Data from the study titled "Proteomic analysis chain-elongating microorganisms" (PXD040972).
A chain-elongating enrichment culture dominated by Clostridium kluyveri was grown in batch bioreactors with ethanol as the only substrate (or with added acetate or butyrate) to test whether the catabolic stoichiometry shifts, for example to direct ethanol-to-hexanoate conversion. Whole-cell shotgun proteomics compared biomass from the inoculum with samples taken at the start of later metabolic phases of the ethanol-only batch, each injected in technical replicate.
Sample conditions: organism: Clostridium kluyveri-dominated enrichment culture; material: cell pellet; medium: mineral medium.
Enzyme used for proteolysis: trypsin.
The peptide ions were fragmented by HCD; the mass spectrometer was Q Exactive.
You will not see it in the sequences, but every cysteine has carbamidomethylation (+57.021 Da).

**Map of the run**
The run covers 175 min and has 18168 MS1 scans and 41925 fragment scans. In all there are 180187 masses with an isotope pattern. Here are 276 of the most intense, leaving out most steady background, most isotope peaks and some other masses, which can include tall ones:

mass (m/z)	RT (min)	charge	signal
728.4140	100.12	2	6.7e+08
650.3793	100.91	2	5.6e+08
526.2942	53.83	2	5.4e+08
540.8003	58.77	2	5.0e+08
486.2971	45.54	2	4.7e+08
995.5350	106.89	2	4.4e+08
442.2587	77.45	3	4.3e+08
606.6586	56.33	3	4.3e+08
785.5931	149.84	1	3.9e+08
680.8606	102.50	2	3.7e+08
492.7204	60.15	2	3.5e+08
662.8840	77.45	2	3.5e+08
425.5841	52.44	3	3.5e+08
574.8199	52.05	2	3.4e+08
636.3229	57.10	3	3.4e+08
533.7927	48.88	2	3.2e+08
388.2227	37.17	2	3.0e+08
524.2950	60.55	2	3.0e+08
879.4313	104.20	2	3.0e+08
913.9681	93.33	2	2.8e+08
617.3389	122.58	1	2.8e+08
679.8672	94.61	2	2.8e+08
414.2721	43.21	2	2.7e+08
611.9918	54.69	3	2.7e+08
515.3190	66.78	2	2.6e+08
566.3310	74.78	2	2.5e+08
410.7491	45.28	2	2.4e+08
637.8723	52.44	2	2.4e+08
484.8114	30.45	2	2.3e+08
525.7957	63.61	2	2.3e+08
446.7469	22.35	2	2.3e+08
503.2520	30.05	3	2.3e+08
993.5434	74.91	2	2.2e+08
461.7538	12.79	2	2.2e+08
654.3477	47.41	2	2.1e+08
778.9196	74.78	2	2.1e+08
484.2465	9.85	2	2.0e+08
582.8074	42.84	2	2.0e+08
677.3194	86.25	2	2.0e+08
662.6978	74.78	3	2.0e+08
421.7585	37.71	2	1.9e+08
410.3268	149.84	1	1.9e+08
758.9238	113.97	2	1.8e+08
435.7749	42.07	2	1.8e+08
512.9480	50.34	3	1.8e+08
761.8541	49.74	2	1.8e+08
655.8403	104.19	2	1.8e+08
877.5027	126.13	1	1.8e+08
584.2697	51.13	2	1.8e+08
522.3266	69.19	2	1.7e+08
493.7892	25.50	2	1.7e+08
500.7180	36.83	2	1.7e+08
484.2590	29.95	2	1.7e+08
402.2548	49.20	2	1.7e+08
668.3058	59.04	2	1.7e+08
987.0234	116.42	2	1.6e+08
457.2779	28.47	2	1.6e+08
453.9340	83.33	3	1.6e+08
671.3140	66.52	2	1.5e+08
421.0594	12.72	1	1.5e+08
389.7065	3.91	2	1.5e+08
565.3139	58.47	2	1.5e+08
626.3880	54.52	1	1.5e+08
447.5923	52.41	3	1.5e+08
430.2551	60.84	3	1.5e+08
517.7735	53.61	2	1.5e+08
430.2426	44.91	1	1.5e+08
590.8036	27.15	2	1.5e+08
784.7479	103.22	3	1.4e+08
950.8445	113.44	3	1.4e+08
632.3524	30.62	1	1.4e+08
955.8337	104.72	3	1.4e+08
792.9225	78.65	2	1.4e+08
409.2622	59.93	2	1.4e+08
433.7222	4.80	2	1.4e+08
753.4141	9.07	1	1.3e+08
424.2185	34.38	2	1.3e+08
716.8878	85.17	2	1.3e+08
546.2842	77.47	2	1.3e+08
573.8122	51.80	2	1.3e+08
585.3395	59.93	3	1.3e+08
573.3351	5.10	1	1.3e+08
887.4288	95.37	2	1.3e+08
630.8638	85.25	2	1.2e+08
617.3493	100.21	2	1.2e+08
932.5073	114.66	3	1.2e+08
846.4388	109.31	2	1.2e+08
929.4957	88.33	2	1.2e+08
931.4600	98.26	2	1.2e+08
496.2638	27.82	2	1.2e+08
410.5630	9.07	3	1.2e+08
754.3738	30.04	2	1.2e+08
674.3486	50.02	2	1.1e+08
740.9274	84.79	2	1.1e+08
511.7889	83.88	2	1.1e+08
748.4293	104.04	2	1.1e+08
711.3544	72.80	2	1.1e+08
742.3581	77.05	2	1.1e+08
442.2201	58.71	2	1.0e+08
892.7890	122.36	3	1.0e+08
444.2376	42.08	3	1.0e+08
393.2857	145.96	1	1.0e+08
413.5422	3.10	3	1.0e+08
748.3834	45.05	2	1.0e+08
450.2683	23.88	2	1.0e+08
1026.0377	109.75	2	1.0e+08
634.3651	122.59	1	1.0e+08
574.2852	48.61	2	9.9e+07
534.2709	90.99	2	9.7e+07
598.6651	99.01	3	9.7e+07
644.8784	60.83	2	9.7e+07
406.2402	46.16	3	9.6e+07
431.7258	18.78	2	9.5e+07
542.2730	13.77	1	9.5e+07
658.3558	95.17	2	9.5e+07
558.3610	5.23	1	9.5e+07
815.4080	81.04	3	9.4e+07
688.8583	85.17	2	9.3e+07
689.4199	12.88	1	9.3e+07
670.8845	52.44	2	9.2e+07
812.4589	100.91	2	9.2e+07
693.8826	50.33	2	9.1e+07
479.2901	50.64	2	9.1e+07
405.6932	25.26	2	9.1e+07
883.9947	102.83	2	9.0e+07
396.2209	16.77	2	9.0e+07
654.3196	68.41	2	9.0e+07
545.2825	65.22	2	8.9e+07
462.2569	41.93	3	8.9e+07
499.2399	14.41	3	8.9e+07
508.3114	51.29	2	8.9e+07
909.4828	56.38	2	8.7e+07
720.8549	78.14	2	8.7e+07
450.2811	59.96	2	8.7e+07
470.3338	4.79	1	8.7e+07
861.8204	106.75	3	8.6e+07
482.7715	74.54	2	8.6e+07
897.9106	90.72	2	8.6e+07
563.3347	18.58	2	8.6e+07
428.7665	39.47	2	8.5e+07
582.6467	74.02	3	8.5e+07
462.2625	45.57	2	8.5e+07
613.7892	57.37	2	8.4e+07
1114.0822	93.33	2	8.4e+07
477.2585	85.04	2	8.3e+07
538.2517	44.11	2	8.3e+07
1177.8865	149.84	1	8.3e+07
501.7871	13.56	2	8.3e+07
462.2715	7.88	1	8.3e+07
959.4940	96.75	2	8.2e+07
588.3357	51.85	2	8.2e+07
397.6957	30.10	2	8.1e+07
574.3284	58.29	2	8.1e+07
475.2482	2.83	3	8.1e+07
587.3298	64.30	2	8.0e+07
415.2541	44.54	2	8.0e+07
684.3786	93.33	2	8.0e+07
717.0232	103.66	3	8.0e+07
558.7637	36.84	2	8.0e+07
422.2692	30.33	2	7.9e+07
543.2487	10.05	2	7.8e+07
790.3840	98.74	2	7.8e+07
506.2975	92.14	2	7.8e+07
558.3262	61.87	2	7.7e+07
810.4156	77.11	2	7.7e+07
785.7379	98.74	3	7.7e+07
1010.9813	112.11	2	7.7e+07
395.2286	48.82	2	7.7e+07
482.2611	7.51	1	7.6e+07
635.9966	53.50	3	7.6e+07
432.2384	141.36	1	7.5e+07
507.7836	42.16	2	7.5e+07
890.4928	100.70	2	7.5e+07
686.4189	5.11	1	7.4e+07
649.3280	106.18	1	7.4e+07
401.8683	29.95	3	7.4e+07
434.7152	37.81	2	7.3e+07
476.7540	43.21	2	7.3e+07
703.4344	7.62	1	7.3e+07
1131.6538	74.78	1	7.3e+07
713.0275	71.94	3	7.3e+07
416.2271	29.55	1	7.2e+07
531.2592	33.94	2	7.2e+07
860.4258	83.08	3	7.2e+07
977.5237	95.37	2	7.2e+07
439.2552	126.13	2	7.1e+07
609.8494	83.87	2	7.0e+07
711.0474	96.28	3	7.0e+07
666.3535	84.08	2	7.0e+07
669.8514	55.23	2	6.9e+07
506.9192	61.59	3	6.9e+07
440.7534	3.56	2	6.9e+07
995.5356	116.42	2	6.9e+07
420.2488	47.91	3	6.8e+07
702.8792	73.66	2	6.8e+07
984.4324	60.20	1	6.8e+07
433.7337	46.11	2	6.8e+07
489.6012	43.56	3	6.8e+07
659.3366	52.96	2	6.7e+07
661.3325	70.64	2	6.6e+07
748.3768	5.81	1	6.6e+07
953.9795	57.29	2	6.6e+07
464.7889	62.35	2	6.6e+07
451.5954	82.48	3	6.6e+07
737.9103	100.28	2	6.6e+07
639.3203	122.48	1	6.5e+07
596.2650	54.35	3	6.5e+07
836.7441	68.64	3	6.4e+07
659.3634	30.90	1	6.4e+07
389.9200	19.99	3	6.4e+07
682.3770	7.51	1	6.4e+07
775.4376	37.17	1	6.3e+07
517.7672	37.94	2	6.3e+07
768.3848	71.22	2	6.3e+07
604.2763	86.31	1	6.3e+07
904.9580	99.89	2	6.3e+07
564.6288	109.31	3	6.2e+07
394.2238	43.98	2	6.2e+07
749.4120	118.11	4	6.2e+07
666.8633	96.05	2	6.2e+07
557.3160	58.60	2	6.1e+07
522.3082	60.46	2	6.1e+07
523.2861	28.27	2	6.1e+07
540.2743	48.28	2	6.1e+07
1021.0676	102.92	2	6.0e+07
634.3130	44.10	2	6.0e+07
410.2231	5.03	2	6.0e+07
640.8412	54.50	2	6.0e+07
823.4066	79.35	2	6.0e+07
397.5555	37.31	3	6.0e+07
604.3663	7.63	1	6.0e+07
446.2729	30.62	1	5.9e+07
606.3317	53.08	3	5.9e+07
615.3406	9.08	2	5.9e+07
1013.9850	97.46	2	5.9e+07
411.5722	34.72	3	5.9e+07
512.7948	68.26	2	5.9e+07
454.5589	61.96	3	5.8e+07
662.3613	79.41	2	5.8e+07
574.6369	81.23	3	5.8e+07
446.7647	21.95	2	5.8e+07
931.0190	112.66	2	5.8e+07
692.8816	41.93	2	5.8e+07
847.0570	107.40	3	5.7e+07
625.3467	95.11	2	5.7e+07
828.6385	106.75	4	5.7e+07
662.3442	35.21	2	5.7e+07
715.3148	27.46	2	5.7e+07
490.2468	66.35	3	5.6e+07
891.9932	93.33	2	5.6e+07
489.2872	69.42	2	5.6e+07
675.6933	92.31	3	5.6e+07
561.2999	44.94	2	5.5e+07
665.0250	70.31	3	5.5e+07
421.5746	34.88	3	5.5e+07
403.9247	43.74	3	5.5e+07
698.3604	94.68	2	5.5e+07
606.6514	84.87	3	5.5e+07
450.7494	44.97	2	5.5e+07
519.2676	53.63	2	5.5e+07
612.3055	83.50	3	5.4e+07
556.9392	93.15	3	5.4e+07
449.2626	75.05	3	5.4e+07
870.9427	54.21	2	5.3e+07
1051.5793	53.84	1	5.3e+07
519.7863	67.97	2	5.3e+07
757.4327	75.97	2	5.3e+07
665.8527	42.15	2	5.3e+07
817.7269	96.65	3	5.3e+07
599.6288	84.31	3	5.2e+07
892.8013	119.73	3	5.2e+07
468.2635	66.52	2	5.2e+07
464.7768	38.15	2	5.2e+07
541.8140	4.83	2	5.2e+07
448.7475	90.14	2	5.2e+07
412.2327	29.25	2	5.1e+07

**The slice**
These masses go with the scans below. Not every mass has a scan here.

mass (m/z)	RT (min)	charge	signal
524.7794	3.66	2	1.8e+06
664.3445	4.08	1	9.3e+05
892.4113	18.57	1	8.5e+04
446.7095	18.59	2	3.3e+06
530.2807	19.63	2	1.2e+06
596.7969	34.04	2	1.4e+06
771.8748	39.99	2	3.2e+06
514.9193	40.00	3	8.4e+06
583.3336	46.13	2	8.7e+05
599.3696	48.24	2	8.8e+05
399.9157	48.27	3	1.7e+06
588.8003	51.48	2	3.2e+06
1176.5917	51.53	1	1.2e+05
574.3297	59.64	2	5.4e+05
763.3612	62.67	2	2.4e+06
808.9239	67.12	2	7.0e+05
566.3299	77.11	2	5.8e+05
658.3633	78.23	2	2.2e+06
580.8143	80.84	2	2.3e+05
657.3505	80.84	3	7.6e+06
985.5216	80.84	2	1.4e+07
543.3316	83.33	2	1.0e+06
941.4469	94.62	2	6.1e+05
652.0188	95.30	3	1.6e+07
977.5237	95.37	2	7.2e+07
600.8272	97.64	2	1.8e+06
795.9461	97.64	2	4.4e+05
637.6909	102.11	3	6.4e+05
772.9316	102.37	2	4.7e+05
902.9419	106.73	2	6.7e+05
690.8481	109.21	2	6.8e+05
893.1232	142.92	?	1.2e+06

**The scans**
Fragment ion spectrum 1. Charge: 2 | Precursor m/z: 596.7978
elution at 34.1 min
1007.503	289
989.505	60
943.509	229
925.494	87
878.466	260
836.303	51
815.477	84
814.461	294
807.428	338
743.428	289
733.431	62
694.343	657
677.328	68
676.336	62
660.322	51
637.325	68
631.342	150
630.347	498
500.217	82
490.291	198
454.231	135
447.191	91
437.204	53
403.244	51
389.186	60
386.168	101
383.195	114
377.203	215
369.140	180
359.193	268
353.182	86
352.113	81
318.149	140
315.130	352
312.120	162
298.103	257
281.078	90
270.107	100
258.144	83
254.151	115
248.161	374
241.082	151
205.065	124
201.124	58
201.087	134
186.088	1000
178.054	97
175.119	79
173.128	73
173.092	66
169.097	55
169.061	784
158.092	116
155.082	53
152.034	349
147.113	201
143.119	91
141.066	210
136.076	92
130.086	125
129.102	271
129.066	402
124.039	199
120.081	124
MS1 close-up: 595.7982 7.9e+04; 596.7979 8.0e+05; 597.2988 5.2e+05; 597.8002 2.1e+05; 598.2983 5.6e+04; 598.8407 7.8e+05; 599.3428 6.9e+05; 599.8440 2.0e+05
Hits: {"GQEALGM(+15.99)IETK": 0.99}
Fragment annotation:
b2 186.088
b2-NH3 169.061
y6 694.343
y6-CH4SO 630.347
y2 248.161
b3 315.130
y7 807.428
y7-CH4SO 743.428
y9 1007.503
y1-H2O 129.102
y3-H2O 359.193
y8 878.466
b3-NH3 298.103
y9-CH4SO 943.509
y3 377.203
y1 147.113
y4 490.291
b4-NH3 369.140
int. LGM(+15.99) 318.149
int. EA 201.087
y1-NH3 130.086
int. GM(+15.99) 205.065
a2 158.092
b4 386.168
int. GM(+15.99)IE 447.191
y5 637.325
int. EA-CO 173.092
y6-H2O 676.336
y9-H2O 989.505
int. ALGM(+15.99) 389.186

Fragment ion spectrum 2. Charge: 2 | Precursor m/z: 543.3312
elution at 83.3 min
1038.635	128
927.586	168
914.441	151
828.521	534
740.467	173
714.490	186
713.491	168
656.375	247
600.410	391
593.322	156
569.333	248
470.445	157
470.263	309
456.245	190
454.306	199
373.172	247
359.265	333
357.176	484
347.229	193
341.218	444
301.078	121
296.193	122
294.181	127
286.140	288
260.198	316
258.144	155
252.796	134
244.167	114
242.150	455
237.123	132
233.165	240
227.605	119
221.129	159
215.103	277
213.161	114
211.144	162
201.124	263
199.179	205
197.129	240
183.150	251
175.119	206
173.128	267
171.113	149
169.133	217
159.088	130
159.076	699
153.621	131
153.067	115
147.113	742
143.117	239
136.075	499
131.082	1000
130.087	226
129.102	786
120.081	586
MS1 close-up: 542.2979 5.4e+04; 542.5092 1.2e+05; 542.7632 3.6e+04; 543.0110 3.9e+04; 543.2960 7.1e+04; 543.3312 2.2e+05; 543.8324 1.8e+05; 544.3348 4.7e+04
Hits: {"SAVDLGAIVIK": 0.99}
Fragment annotation:
a2 131.082
y1-H2O 129.102
y1 147.113
b2 159.076
y8 828.521
int. DLGA 357.176
int. LGA 242.150
int. GAIV 341.218
y6 600.410
y3 359.265
y2 260.198
int. AVD 286.140
b4 373.172
y1-NH3 130.087
y7 713.491
y9 927.586
b3 258.144

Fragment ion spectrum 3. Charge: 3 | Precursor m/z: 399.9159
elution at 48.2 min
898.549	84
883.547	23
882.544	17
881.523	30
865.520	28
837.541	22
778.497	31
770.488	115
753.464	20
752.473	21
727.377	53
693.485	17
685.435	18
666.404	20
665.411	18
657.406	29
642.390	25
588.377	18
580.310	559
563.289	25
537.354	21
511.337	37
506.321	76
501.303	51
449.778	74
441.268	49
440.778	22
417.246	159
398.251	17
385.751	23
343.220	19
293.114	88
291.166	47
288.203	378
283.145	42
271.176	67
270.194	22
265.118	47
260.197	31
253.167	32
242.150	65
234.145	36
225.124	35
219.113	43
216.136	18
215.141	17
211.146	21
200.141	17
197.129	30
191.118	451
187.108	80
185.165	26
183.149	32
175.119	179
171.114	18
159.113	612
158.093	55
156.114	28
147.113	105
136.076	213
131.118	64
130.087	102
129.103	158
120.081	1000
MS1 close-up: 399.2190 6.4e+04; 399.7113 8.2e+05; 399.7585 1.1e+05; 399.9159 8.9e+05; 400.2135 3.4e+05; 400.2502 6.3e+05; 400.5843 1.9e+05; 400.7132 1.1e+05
Hits: {"SVIQLRPLGSK": 0.99}
Fragment annotation:
a2 159.113
y1-H2O 129.103
y7 770.488
y1 147.113
y1-NH3 130.087
y8 898.549
b2 187.108
y9++ 506.321
y8++ 449.778
y5-H2O++ 242.150
y5 501.303
y8-NH3++ 441.268
y3 291.166
int. IQLR 511.337
y2 234.145
y8-NH3 881.523
y6 657.406
y7++ 385.751
y7-H2O 752.473
y7-NH3 753.464
y2-H2O 216.136
int. QLR 398.251

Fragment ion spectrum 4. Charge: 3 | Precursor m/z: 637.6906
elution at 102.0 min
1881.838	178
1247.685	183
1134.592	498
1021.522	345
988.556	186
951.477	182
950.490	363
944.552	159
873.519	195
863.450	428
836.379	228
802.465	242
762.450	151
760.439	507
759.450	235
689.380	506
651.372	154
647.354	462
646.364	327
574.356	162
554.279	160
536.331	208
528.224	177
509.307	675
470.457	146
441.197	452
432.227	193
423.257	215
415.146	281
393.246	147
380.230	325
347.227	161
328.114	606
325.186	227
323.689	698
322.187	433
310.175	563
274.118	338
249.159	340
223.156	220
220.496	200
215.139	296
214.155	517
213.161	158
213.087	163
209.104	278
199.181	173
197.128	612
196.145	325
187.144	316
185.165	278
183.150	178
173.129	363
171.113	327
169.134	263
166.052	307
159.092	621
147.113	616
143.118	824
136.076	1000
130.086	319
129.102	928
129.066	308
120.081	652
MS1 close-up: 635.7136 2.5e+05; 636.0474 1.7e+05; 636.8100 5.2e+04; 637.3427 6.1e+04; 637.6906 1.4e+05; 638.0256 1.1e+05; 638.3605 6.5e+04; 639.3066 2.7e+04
Hits: {"QITIAHIIASPDDIIYK": 0.99}
Fragment annotation:
imm Y 136.076
y1-H2O 129.102
b6-H2O++ 323.689
b5-H2O 509.307
y1 147.113
int. IT-H2O 197.128
int. PDD 328.114
y2 310.175
a2 214.155
b7-NH3 760.439
y10 1134.592
b6-NH3 647.354
int. PDDI 441.197
int. IAH 322.187
y7 863.450
y8 950.490
y9 1021.522
b6-H2O 646.364
b7-H2O++ 380.230
y1-NH3 130.086
int. IT-CO 187.144
int. IT 215.139
int. SPDD 415.146
int. AH 209.104
b7-H2O 759.450
b3-H2O 325.186
y3 423.257
b8-NH3 873.519
y7++ 432.227
y11 1247.685
int. PD 213.087
int. PDDII 554.279
b9-NH3 944.552
y5 651.372

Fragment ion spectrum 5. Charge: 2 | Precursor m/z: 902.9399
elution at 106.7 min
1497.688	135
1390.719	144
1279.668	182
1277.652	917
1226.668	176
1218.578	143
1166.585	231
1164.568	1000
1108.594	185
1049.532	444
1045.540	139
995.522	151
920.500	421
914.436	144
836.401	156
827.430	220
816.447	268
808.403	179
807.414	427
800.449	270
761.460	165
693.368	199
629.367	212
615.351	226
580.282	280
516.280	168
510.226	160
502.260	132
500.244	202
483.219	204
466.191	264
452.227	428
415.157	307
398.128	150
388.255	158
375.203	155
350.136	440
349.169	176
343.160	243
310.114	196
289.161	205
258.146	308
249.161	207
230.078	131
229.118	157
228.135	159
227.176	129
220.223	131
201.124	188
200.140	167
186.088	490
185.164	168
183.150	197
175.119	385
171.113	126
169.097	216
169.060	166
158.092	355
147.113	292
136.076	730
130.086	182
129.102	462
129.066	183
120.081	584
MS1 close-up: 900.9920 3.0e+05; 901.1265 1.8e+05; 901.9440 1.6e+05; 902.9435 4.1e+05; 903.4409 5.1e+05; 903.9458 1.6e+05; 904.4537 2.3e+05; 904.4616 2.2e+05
Hits: {"NANDLLDELNLQYNR": 0.90}
Fragment annotation:
y9 1164.568
y10 1277.652
imm Y 136.076
b2 186.088
y8 1049.532
y3 452.227
y6 807.414
y7 920.500
y1 175.119
a2 158.092
b4 415.157
y4 580.282
int. NDL 343.160
y2 289.161
y5 693.368
int. DL-CO 201.124
int. LN-CO 200.140
b2-NH3 169.060
b5-H2O 510.226
int. LN 228.135
int. DL 229.118
b4-NH3 398.128
y11 1390.719
int. ND 230.078
int. LL 227.176

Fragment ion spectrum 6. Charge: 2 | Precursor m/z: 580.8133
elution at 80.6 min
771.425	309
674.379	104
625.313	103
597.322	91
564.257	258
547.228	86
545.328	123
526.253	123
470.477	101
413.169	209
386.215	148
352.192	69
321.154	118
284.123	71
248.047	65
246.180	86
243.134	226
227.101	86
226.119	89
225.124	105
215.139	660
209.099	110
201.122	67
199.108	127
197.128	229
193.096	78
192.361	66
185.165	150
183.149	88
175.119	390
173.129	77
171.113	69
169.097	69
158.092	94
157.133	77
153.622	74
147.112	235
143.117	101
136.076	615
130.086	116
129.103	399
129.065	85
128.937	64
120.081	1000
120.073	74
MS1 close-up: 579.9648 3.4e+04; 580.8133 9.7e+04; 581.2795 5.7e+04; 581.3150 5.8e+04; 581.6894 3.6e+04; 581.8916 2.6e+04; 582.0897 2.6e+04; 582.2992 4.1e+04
Hits: {"ELFPEGELVK": 0.95}
Fragment annotation:
imm F 120.081
a2 215.139
y1-H2O 129.103
y7 771.425
y1 147.112
b2 243.134
int. PEGE 413.169
y7++ 386.215
int. PE-CO 199.108
y5 545.328
int. PEGEL 526.253
y1-NH3 130.086
b2-H2O 225.124
y6 674.379
y2 246.180
int. PE 227.101
int. PEG 284.123

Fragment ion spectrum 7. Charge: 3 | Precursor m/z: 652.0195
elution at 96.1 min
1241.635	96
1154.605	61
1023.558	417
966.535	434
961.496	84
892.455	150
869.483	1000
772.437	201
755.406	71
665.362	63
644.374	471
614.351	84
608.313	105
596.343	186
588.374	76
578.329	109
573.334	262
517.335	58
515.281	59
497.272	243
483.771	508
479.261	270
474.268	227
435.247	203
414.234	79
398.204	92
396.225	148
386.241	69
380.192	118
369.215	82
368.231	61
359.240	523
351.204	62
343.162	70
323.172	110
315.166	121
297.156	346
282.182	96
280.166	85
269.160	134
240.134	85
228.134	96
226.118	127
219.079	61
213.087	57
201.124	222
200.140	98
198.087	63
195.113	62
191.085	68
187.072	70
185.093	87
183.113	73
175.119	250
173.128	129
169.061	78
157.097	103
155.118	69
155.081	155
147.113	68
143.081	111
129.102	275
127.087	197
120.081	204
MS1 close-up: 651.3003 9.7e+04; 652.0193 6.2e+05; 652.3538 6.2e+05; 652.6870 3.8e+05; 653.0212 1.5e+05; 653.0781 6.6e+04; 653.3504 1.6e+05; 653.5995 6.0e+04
Hits: {"VGGTVTVVSMGPPQAVDALR": 0.99}
Fragment annotation:
y8 869.483
y3 359.240
y9++ 483.771
y6 644.374
y9 966.535
y10 1023.558
b4-H2O 297.156
a2 129.102
y5 573.334
y1 175.119
b6-H2O 497.272
y4 474.268
int. TV 201.124
y8++ 435.247
y7 772.437
int. GP-CO 127.087
b7-H2O 596.343
int. GP 155.081
b5-H2O 396.225
int. TV-CO 173.128
int. PQ 226.118
b4 315.166
int. GPPQ 380.192
int. PPQ 323.172
b2 157.097
y12 1241.635
b7 614.351
b5 414.234
int. TV-H2O 183.113
y7-NH3 755.406
int. DA 187.072
a5 386.241
int. SM-CO 191.085
int. PP 195.113
y11 1154.605
int. SM 219.079
b6 515.281

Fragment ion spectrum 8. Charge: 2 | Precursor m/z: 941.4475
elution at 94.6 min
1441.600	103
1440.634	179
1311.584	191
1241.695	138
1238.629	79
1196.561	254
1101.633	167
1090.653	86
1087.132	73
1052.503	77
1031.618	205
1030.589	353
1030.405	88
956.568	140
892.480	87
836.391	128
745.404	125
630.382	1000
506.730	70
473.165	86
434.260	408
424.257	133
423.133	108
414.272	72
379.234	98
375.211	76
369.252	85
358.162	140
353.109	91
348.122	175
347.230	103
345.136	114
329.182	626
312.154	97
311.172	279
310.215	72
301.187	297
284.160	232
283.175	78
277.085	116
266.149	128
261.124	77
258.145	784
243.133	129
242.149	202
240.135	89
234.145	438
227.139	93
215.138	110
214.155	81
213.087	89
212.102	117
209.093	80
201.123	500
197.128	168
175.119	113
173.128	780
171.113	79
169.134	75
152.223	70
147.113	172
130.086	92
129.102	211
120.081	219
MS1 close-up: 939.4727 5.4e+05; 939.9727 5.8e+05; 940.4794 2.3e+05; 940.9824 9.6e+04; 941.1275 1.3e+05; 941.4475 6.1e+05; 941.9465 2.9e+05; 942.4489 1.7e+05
Hits: {"SIGAIEDGSCFDPVSISK": 0.99}
Fragment annotation:
y6 630.382
b3 258.145
a2 173.128
b4 329.182
b2 201.123
y2 234.145
y4 434.260
a4 301.187
b4-H2O 311.172
y11 1196.561
int. PVS 284.160
imm F 120.081
y1-H2O 129.102
int. IGA 242.149
y12 1311.584
y13 1440.634
y1 147.113
int. PV 197.128
int. IED 358.162
b5-H2O 424.257
int. IE 243.133
int. PVS-H2O 266.149
y7 745.404
int. IE-CO 215.138
int. CFD 423.133
y3 347.230
int. DPV 312.154
y1-NH3 130.086
int. DP 213.087
b3-H2O 240.135
y8 892.480
int. IG 171.113
y9 1052.503
int. PV-CO 169.134

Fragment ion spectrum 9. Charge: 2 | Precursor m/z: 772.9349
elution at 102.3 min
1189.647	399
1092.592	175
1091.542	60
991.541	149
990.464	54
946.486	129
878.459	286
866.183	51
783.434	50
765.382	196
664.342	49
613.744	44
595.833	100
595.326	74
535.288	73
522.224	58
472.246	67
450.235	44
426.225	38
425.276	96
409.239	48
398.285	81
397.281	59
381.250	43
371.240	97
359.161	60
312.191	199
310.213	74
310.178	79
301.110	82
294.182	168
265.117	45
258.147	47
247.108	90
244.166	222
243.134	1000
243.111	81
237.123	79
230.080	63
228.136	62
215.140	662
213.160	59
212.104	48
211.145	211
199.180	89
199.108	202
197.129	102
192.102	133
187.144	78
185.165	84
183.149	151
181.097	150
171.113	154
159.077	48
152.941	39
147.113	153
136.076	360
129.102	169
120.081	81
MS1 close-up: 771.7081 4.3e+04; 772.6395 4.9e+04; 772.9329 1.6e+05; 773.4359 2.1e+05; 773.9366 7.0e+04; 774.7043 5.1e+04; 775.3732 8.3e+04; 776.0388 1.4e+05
Hits: {"LEIPTIITEQYPK": 0.99}
Fragment annotation:
b2 243.134
a2 215.140
y10 1189.647
imm Y 136.076
y7 878.459
y2 244.166
int. IP 211.145
int. PT 199.108
int. IPT 312.191
y6 765.382
y9 1092.592
y1-H2O 129.102
int. IPT-H2O 294.182
int. PT-CO 171.113
y1 147.113
int. IP-CO 183.149
int. PT-H2O 181.097
y8 991.541
y10++ 13C 595.833
int. IPTI 425.276
y10++ 595.326
y4 535.288

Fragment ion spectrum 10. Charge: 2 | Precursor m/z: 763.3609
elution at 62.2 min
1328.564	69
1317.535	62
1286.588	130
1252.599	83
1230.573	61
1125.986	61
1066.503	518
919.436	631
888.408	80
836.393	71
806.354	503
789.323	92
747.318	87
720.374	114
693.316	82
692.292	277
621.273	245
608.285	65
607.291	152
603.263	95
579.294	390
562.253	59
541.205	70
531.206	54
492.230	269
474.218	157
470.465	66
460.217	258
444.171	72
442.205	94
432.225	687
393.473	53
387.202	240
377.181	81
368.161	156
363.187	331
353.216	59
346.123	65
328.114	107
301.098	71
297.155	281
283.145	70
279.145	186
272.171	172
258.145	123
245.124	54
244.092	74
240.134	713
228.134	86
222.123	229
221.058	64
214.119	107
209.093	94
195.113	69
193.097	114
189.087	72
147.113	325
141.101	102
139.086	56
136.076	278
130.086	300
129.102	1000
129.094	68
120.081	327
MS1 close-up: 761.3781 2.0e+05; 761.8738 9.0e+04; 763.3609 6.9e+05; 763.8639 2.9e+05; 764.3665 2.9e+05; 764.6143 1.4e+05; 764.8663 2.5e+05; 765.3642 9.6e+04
Hits: {"(-17.03)-QKGYFLNAEESEK": 0.99}
Fragment annotation:
y1-H2O 129.102
b2 240.134
a4 432.225
y8 919.436
y9 1066.503
y7 806.354
a5 579.294
y3 363.187
imm F 120.081
y1 147.113
y1-NH3 130.086
b3 297.155
imm Y 136.076
y4 492.230
b4 460.217
y5 621.273
b2-H2O 222.123
b3-H2O 279.145
y4-H2O 474.218
int. GYF 368.161
b5 607.291
y11 1286.588
y2-H2O 258.145
b6 720.374
int. EES-H2O 328.114
y5-H2O 603.263
b4-H2O 442.205
y7-NH3 789.323
int. LN 228.134
int. NAEE 444.171
int. EES 346.123

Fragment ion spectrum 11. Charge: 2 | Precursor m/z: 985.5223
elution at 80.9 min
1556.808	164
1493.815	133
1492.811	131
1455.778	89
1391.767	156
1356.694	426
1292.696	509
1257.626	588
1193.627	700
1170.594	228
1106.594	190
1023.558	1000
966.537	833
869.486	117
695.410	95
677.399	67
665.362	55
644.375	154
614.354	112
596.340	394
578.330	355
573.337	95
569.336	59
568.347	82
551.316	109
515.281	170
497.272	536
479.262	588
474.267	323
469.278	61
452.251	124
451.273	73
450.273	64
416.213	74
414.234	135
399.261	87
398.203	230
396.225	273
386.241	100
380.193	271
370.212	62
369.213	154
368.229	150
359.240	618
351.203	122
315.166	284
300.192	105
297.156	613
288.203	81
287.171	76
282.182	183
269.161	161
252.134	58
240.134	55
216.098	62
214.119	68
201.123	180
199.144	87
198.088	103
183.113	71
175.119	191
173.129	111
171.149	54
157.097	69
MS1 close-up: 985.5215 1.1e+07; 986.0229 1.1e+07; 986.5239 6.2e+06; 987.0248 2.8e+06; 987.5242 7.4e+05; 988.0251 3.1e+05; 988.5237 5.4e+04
Compared with scan 7, this peptide measures about 15.99 Da heavier. Recurring here: scan 7's y1, y3, y4, y5, y6, y8, y9 and y10. Shifted by that mass: scan 7's y11 to 1170.594, y12 to 1257.626.
Hits: {"VGGTVTVVSM(+15.99)GPPQAVDALR": 0.99}
Fragment annotation:
y10 1023.558
y9 966.537
y12-CH4SO 1193.627
y3 359.240
b4-H2O 297.156
y12 1257.626
b6-H2O 497.272
y13-CH4SO 1292.696
y13 1356.694
b7-H2O 596.340
y4 474.267
b4 315.166
b5-H2O 396.225
int. GPPQ 380.193
y11 1170.594
y1 175.119
y11-CH4SO 1106.594
int. VTV-H2O 282.182
int. TV 201.123
b6 515.281
y15 1556.808
y14-CH4SO 1391.767
y6 644.375
b5 414.234
y15-CH4SO 13C 1493.815
y15-CH4SO 1492.811
y8 869.486
b7 614.354
int. TV-CO 173.129
int. VTV 300.192
int. GGT-H2O 198.088
a5 386.241
b8-H2O 695.410
y5 573.337
int. VTVV 399.261
int. VV 199.144
y2 288.203
a4 287.171
int. TV-H2O 183.113
b2 157.097
b3 214.119
int. GGT 216.098
int. GPP 252.134
int. VV-CO 171.149

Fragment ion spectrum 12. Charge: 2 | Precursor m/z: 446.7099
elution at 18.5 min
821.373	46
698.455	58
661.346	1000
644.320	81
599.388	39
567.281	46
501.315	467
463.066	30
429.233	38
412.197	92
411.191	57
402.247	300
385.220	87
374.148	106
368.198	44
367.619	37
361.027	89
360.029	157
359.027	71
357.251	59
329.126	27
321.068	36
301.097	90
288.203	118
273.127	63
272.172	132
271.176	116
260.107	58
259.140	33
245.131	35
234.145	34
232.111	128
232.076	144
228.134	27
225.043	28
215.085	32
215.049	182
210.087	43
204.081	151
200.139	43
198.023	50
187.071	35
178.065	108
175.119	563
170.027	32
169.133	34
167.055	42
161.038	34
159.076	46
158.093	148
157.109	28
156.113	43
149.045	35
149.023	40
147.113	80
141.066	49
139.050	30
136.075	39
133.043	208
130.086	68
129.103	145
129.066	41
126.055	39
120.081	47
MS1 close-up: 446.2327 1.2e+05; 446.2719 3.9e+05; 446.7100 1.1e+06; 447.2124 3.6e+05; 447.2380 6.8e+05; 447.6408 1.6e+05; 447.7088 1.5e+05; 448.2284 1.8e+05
Hits: {"ACCVNLR": 0.99}
Fragment annotation:
y5 661.346
y1 175.119
y4 501.315
y3 402.247
imm C(cam) 133.043
a2 204.081
y1-NH3 158.093
b2 232.076
int. CV-CO 232.111
y2 288.203
y2-NH3 271.176
int. CVN 374.148
y3-NH3 385.220
y5-NH3 644.320
int. CV 260.107
y6++ 411.191
y6 821.373
int. NL-CO 200.139
int. CC 321.068
y1-H2O 157.109
int. NL 228.134

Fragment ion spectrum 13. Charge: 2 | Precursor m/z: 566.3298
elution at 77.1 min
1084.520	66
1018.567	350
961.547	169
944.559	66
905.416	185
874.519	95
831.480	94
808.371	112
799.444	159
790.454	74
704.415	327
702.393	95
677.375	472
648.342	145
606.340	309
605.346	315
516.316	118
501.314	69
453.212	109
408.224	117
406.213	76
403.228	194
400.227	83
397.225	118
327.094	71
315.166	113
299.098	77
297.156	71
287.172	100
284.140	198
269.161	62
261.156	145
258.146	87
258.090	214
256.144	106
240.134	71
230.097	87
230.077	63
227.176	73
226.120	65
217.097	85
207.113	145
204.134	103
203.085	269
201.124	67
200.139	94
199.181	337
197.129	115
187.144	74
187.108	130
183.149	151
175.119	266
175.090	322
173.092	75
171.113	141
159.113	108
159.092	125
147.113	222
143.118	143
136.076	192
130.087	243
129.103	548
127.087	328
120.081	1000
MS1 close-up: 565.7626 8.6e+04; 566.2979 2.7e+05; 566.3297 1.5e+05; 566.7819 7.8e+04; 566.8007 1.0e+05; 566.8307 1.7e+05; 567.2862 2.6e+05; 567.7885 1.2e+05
Hits: {"IGSGLVTVMVR": 0.99}
Fragment annotation:
y10 1018.567
y6 704.415
y5 605.346
y1 175.119
y9 961.547
a2 143.118
b2 171.113
b4 315.166
a4 287.172
y8 874.519
b3 258.146
b3-H2O 240.134
b4-H2O 297.156
Likely interfering peptide: AMMPWIAANK [z=2] - y1 147.113, b2 203.085, y2 261.156, y4 403.228, y5 516.316, y6 702.393, y7 799.444

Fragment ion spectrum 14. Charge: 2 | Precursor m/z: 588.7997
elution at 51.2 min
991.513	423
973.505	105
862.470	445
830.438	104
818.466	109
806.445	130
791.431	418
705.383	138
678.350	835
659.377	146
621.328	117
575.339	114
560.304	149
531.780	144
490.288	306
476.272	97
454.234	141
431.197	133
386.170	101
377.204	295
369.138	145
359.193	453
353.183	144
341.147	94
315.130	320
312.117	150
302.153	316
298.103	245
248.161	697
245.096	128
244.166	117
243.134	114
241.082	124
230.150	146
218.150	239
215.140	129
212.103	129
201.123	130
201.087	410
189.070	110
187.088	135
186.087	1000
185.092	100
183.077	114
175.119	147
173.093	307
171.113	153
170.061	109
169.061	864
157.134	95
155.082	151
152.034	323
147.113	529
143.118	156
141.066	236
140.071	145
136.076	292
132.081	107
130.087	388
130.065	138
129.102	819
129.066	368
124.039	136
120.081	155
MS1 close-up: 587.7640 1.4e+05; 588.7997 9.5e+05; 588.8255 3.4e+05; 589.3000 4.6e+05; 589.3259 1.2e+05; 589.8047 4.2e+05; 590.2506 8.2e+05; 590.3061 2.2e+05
Against scan 1, this peptide measures about 16.00 Da lighter. Recurring here: that scan's b2, b3, b4, y1, y2, y3 and y4. Shifted by that mass: scan 1's y5 to 621.328, y6 to 678.350, y7 to 791.431, y8 to 862.470, y9 to 991.513.
Hits: {"GQEALGMIETK": 0.99}
Fragment annotation:
b2 186.087
b2-NH3 169.061
y6 678.350
y1-H2O 129.102
y2 248.161
y1 147.113
y3-H2O 359.193
y8 862.470
y9 991.513
y7 791.431
int. EA 201.087
y1-NH3 130.087
b3 315.130
int. LGM 302.153
int. EA-CO 173.093
y4 490.288
y3 377.204
b3-NH3 298.103
int. LG-CO 143.118
int. LG 171.113
y2-H2O 230.150
b4-NH3 369.138
b2 13C 187.088
int. GMIE 431.197
int. IE-CO 215.140
y5 621.328
int. IE 243.134
int. EA-H2O 183.077
int. GM 189.070
y9-H2O 973.505
b4 386.170

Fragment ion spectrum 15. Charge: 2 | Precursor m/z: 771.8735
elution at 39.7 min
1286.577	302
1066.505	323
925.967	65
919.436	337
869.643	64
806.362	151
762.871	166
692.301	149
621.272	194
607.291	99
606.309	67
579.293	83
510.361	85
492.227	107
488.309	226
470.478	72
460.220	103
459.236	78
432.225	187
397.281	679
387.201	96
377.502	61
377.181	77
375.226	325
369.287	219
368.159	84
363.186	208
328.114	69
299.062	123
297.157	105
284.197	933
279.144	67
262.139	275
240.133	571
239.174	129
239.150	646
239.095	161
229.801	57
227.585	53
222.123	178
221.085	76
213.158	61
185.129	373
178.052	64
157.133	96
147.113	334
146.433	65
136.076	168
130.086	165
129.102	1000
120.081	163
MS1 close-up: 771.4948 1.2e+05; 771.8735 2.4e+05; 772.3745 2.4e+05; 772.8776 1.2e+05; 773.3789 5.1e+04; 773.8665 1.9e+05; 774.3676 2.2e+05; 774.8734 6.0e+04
Compared with scan 10, this peptide measures about 17.03 Da heavier. Recurring here: that scan's y1, y3, y4, y5, y7, y8, y9 and y11.
Hits: {"QKGYFLNAEESEK": 0.99}
Fragment annotation:
y1-H2O 129.102
b2-H2O 239.150
b2-NH3 240.133
y8 919.436
y1 147.113
y9 1066.505
y11 1286.577
y3 363.186
y5 621.272
imm Y 136.076
prec-H2O++ 762.871
y1-NH3 130.086
imm F 120.081
y7 806.362
y6 692.301
y4 492.227
b3-NH3 297.157
y8++ 460.220
b5-NH3 607.291
int. GYF 368.159
b4-H2O 459.236
b5-H2O 606.309

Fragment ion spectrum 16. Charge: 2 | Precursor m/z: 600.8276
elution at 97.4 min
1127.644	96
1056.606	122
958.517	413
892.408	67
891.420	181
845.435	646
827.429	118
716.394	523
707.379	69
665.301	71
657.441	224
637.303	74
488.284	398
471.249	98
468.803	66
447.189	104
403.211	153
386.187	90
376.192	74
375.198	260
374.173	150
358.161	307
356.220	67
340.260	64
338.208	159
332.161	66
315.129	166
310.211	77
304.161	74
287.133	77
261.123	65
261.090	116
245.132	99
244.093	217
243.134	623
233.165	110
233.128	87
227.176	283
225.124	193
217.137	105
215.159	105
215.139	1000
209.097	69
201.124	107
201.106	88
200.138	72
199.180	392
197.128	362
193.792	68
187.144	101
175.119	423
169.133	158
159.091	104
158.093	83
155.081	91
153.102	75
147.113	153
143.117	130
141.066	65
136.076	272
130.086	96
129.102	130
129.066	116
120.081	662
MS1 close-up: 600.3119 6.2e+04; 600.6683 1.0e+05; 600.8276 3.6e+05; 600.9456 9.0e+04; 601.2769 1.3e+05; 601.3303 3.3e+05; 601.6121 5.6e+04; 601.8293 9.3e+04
Hits: {"ELIEDIIAER": 0.99}
Fragment annotation:
a2 215.139
y7 845.435
b2 243.134
y6 716.394
y1 175.119
y8 958.517
y4 488.284
int. LI-CO 199.180
int. IED 358.161
int. LI 227.176
y3 375.198
b2-H2O 225.124
b3-H2O 338.208
y7-H2O 827.429
y1-NH3 158.093
y2-NH3 287.133
y2 304.161
b3 356.220

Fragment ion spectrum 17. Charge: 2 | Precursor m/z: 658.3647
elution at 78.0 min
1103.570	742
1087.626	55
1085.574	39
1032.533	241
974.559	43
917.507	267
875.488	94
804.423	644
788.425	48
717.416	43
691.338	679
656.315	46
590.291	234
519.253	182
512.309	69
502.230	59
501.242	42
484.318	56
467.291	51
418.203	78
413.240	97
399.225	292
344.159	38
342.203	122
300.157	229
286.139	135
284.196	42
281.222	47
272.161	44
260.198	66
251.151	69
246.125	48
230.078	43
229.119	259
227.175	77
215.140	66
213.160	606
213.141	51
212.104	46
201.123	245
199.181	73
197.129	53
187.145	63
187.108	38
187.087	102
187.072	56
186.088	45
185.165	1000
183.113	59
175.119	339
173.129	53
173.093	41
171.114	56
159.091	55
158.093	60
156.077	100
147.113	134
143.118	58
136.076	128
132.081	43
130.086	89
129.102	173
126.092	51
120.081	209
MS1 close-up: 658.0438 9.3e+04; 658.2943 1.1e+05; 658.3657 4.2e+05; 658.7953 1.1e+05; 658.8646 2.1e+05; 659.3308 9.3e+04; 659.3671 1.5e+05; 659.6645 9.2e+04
Hits: {"LVADILTATGADR": 0.99}
Fragment annotation:
a2 185.165
y11 1103.570
y7 691.338
y8 804.423
b2 213.160
y1 175.119
b4 399.225
y9 917.507
int. DI 229.119
int. DI-CO 201.123
y10 1032.533
y6 590.291
int. ADI 300.157
y5 519.253
int. VAD 286.139
int. DIL 342.203
int. ADIL 413.240
y4 418.203
int. IL 227.175
int. IL-CO 199.181
b5 512.309
int. LT 215.140
int. LT-CO 187.145
y1-NH3 158.093
y5-NH3 502.230
int. VA-CO 143.118
int. AD 187.072
int. VA 171.114
int. LT-H2O 197.129
y5-H2O 501.242
b3 284.196
int. TA 173.093
y3-NH3 344.159

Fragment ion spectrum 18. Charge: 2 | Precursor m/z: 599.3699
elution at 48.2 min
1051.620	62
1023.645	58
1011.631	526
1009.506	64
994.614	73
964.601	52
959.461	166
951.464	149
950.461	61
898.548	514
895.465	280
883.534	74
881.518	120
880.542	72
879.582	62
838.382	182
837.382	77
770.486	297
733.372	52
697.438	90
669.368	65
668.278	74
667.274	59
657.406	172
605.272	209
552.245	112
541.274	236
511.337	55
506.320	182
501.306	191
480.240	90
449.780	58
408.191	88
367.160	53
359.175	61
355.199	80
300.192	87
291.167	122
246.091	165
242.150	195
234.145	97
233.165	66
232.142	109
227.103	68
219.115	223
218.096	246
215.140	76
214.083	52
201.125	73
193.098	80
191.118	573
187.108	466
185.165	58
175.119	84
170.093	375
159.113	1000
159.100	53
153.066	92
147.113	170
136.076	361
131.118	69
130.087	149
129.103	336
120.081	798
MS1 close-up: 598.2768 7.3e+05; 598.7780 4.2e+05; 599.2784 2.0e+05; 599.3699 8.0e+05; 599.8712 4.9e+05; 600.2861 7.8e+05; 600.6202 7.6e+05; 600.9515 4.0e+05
Same neutral mass as scan 3, at another charge and at about the same time. Recurring here: scan 3's y2, y3, y5, y6, y7, y8, y8++ and y9++.
Hits: {"SVIQLRPLGSK": 0.99}
Fragment annotation:
a2 159.113
y9 1011.631
y8 898.548
b2 187.108
y1-H2O 129.103
y7 770.486
y5-H2O++ 242.150
y5 501.306
y9++ 506.320
y6 657.406
y1 147.113
y1-NH3 130.087
y3 291.167
y8-NH3 881.518
y2 234.145
b6 697.438
b3 300.192
int. PLGS 355.199
y9-NH3 994.614
y8-H2O 880.542
b10 1051.620
y8++ 449.780
int. IQLR 511.337
b9 964.601

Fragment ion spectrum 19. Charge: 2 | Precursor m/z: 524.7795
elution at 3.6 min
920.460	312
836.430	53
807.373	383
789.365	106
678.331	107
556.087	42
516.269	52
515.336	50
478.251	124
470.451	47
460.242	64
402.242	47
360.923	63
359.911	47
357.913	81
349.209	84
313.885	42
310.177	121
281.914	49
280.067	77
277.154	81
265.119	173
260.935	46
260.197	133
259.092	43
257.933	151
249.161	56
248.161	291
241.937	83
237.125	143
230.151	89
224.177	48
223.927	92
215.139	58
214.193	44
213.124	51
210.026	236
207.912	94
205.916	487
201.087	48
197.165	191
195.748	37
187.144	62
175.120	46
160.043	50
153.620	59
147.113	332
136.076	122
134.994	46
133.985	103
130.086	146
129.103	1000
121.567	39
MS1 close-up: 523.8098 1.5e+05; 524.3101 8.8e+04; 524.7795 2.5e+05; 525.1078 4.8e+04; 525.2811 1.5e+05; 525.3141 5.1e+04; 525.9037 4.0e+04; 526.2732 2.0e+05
Hits: {"KIEAEETTK": 0.99}
Fragment annotation:
y1-H2O 129.103
y7 807.373
y1 147.113
y8 920.460
y2 248.161
y1-NH3 130.086
y4 478.251
y6 678.331
y7-H2O 789.365
y2-H2O 230.151
y3 349.209
b5-H2O++ 277.154
y4-H2O 460.242
prec-NH3++ 516.269
b4-NH3++ 213.124
b2-H2O 224.177
a2 214.193

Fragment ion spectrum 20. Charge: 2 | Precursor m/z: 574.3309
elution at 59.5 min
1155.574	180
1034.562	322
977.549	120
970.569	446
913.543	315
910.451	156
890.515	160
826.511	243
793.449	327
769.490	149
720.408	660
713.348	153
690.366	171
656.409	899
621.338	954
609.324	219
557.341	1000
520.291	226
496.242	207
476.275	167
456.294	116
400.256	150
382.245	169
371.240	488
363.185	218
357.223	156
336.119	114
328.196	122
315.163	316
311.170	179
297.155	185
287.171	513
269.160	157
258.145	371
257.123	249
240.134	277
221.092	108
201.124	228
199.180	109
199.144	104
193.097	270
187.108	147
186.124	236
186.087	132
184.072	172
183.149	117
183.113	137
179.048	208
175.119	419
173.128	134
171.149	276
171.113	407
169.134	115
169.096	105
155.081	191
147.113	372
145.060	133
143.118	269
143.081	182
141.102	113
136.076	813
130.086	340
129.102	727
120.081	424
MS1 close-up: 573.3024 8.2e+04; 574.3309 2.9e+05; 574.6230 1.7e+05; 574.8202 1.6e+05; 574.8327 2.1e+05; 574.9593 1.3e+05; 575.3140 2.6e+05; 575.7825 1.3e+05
Compared with scan 13, the neutral mass is about 16.00 Da heavier. Shared peaks include scan 13's b2, b3, b4 and y1. Shifted by that mass: that scan's y5 to 621.338, y6 to 720.408, y8 to 890.515, y9 to 977.549, y10 to 1034.562.
Hits: {"IGSGLVTVM(+15.99)VR": 0.99}
Fragment annotation:
y5-CH4SO 557.341
y5 621.338
y6-CH4SO 656.409
y6 720.408
a4 287.171
y10-CH4SO 970.569
y1 175.119
b2 171.113
b3 258.145
y10 1034.562
b4 315.163
y9-CH4SO 913.543
b3-H2O 240.134
a2 143.118
y8-CH4SO 826.511
y4 520.291
b4-H2O 297.155
y5++ 311.170
y8 890.515
y3-CH4SO 357.223
y7-CH4SO 769.490
y9 977.549
y4-CH4SO 456.294

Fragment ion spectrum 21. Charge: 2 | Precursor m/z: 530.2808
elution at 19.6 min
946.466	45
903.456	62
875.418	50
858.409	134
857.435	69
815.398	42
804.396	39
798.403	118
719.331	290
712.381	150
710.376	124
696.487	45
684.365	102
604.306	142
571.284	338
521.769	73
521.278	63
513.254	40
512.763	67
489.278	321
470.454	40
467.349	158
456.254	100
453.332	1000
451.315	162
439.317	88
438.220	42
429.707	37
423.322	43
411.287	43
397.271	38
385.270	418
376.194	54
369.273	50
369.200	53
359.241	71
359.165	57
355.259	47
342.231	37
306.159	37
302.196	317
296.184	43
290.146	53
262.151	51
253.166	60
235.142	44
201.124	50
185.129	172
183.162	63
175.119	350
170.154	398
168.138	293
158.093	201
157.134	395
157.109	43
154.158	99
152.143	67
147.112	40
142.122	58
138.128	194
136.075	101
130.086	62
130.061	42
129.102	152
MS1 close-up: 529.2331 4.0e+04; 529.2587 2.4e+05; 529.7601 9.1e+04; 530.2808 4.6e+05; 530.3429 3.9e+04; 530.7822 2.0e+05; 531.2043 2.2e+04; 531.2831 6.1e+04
Hits: {"ALRDDLNSR": 0.99}
Fragment annotation:
a2 157.134
y1 175.119
b5 571.284
y4 489.278
y6 719.331
y1-NH3 158.093
b2 185.129
y5 604.306
y7-NH3 858.409
b7 798.403
b6 684.365
b4 456.254
prec-NH3++ 521.769
prec-H2O++ 521.278
y3-NH3 359.165
y3 376.194
y2 262.151
y1-H2O 157.109
y7++ 438.220
y7-NH3++ 429.707

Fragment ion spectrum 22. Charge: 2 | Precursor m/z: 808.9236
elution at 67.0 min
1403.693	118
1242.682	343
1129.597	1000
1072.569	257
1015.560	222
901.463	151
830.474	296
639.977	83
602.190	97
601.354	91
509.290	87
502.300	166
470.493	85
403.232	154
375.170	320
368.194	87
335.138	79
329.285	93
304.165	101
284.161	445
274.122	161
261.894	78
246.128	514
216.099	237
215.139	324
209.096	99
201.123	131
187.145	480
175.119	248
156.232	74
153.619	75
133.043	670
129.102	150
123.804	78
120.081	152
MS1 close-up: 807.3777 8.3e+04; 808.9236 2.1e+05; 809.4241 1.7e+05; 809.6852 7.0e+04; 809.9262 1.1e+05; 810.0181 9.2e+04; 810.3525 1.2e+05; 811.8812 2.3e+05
Hits: {"TLCIGGGQGTAVVVER": 0.99}
Fragment annotation:
y12 1129.597
imm C(cam) 133.043
int. LC-CO 246.128
a2 187.145
y13 1242.682
b2 215.139
b3 375.170
y8 830.474
y11 1072.569
y1 175.119
y10 1015.560
y4 502.300
int. LC 274.122
y3 403.232
y2 304.165

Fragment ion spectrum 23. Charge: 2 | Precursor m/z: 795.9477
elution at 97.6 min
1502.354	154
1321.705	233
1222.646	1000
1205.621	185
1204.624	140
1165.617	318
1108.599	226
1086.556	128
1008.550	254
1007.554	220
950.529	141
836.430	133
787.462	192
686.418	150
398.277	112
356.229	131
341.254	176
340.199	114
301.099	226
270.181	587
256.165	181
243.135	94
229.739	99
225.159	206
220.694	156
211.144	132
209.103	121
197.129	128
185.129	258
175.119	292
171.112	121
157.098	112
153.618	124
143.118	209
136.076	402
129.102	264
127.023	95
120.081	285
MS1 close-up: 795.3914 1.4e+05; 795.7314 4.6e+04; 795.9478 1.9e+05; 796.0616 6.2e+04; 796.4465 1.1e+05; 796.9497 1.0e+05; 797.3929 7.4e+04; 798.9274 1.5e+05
Hits: {"VGIVGGTGYTGVELLR": 0.99}
Fragment annotation:
y12 1222.646
b3 270.181
imm Y 136.076
y11 1165.617
y1 175.119
a2 129.102
y9 13C 1008.550
y13 1321.705
y10 1108.599
y9 1007.554
int. GI-CO 143.118
y7 787.462
y12-NH3 1205.621
y6 686.418
y8 950.529
y12-H2O 1204.624
int. GI 171.112
b2 157.098
int. EL 243.135

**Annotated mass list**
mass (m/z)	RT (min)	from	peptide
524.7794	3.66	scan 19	KIEAEETTK
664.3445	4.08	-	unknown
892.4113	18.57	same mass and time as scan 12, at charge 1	ACCVNLR
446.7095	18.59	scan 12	ACCVNLR
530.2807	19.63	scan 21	ALRDDLNSR
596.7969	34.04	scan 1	GQEALGM(+15.99)IETK
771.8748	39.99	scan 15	QKGYFLNAEESEK
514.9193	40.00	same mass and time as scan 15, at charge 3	QKGYFLNAEESEK
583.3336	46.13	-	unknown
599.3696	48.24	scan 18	SVIQLRPLGSK
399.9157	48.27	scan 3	SVIQLRPLGSK
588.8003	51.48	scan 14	GQEALGMIETK
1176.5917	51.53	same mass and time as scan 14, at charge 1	GQEALGMIETK
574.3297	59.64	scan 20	IGSGLVTVM(+15.99)VR
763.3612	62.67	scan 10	(-17.03)-QKGYFLNAEESEK
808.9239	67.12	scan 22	TLCIGGGQGTAVVVER
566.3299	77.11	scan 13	IGSGLVTVMVR
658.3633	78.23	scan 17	LVADILTATGADR
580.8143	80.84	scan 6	ELFPEGELVK
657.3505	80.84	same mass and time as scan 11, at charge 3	VGGTVTVVSM(+15.99)GPPQAVDALR
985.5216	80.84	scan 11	VGGTVTVVSM(+15.99)GPPQAVDALR
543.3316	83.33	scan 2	SAVDLGAIVIK
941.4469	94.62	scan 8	SIGAIEDGSCFDPVSISK
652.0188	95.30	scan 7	VGGTVTVVSMGPPQAVDALR
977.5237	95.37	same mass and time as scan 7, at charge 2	VGGTVTVVSMGPPQAVDALR
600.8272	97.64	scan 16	ELIEDIIAER
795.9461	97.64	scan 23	VGIVGGTGYTGVELLR
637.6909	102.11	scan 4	QITIAHIIASPDDIIYK
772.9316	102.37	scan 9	LEIPTIITEQYPK
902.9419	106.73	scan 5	NANDLLDELNLQYNR
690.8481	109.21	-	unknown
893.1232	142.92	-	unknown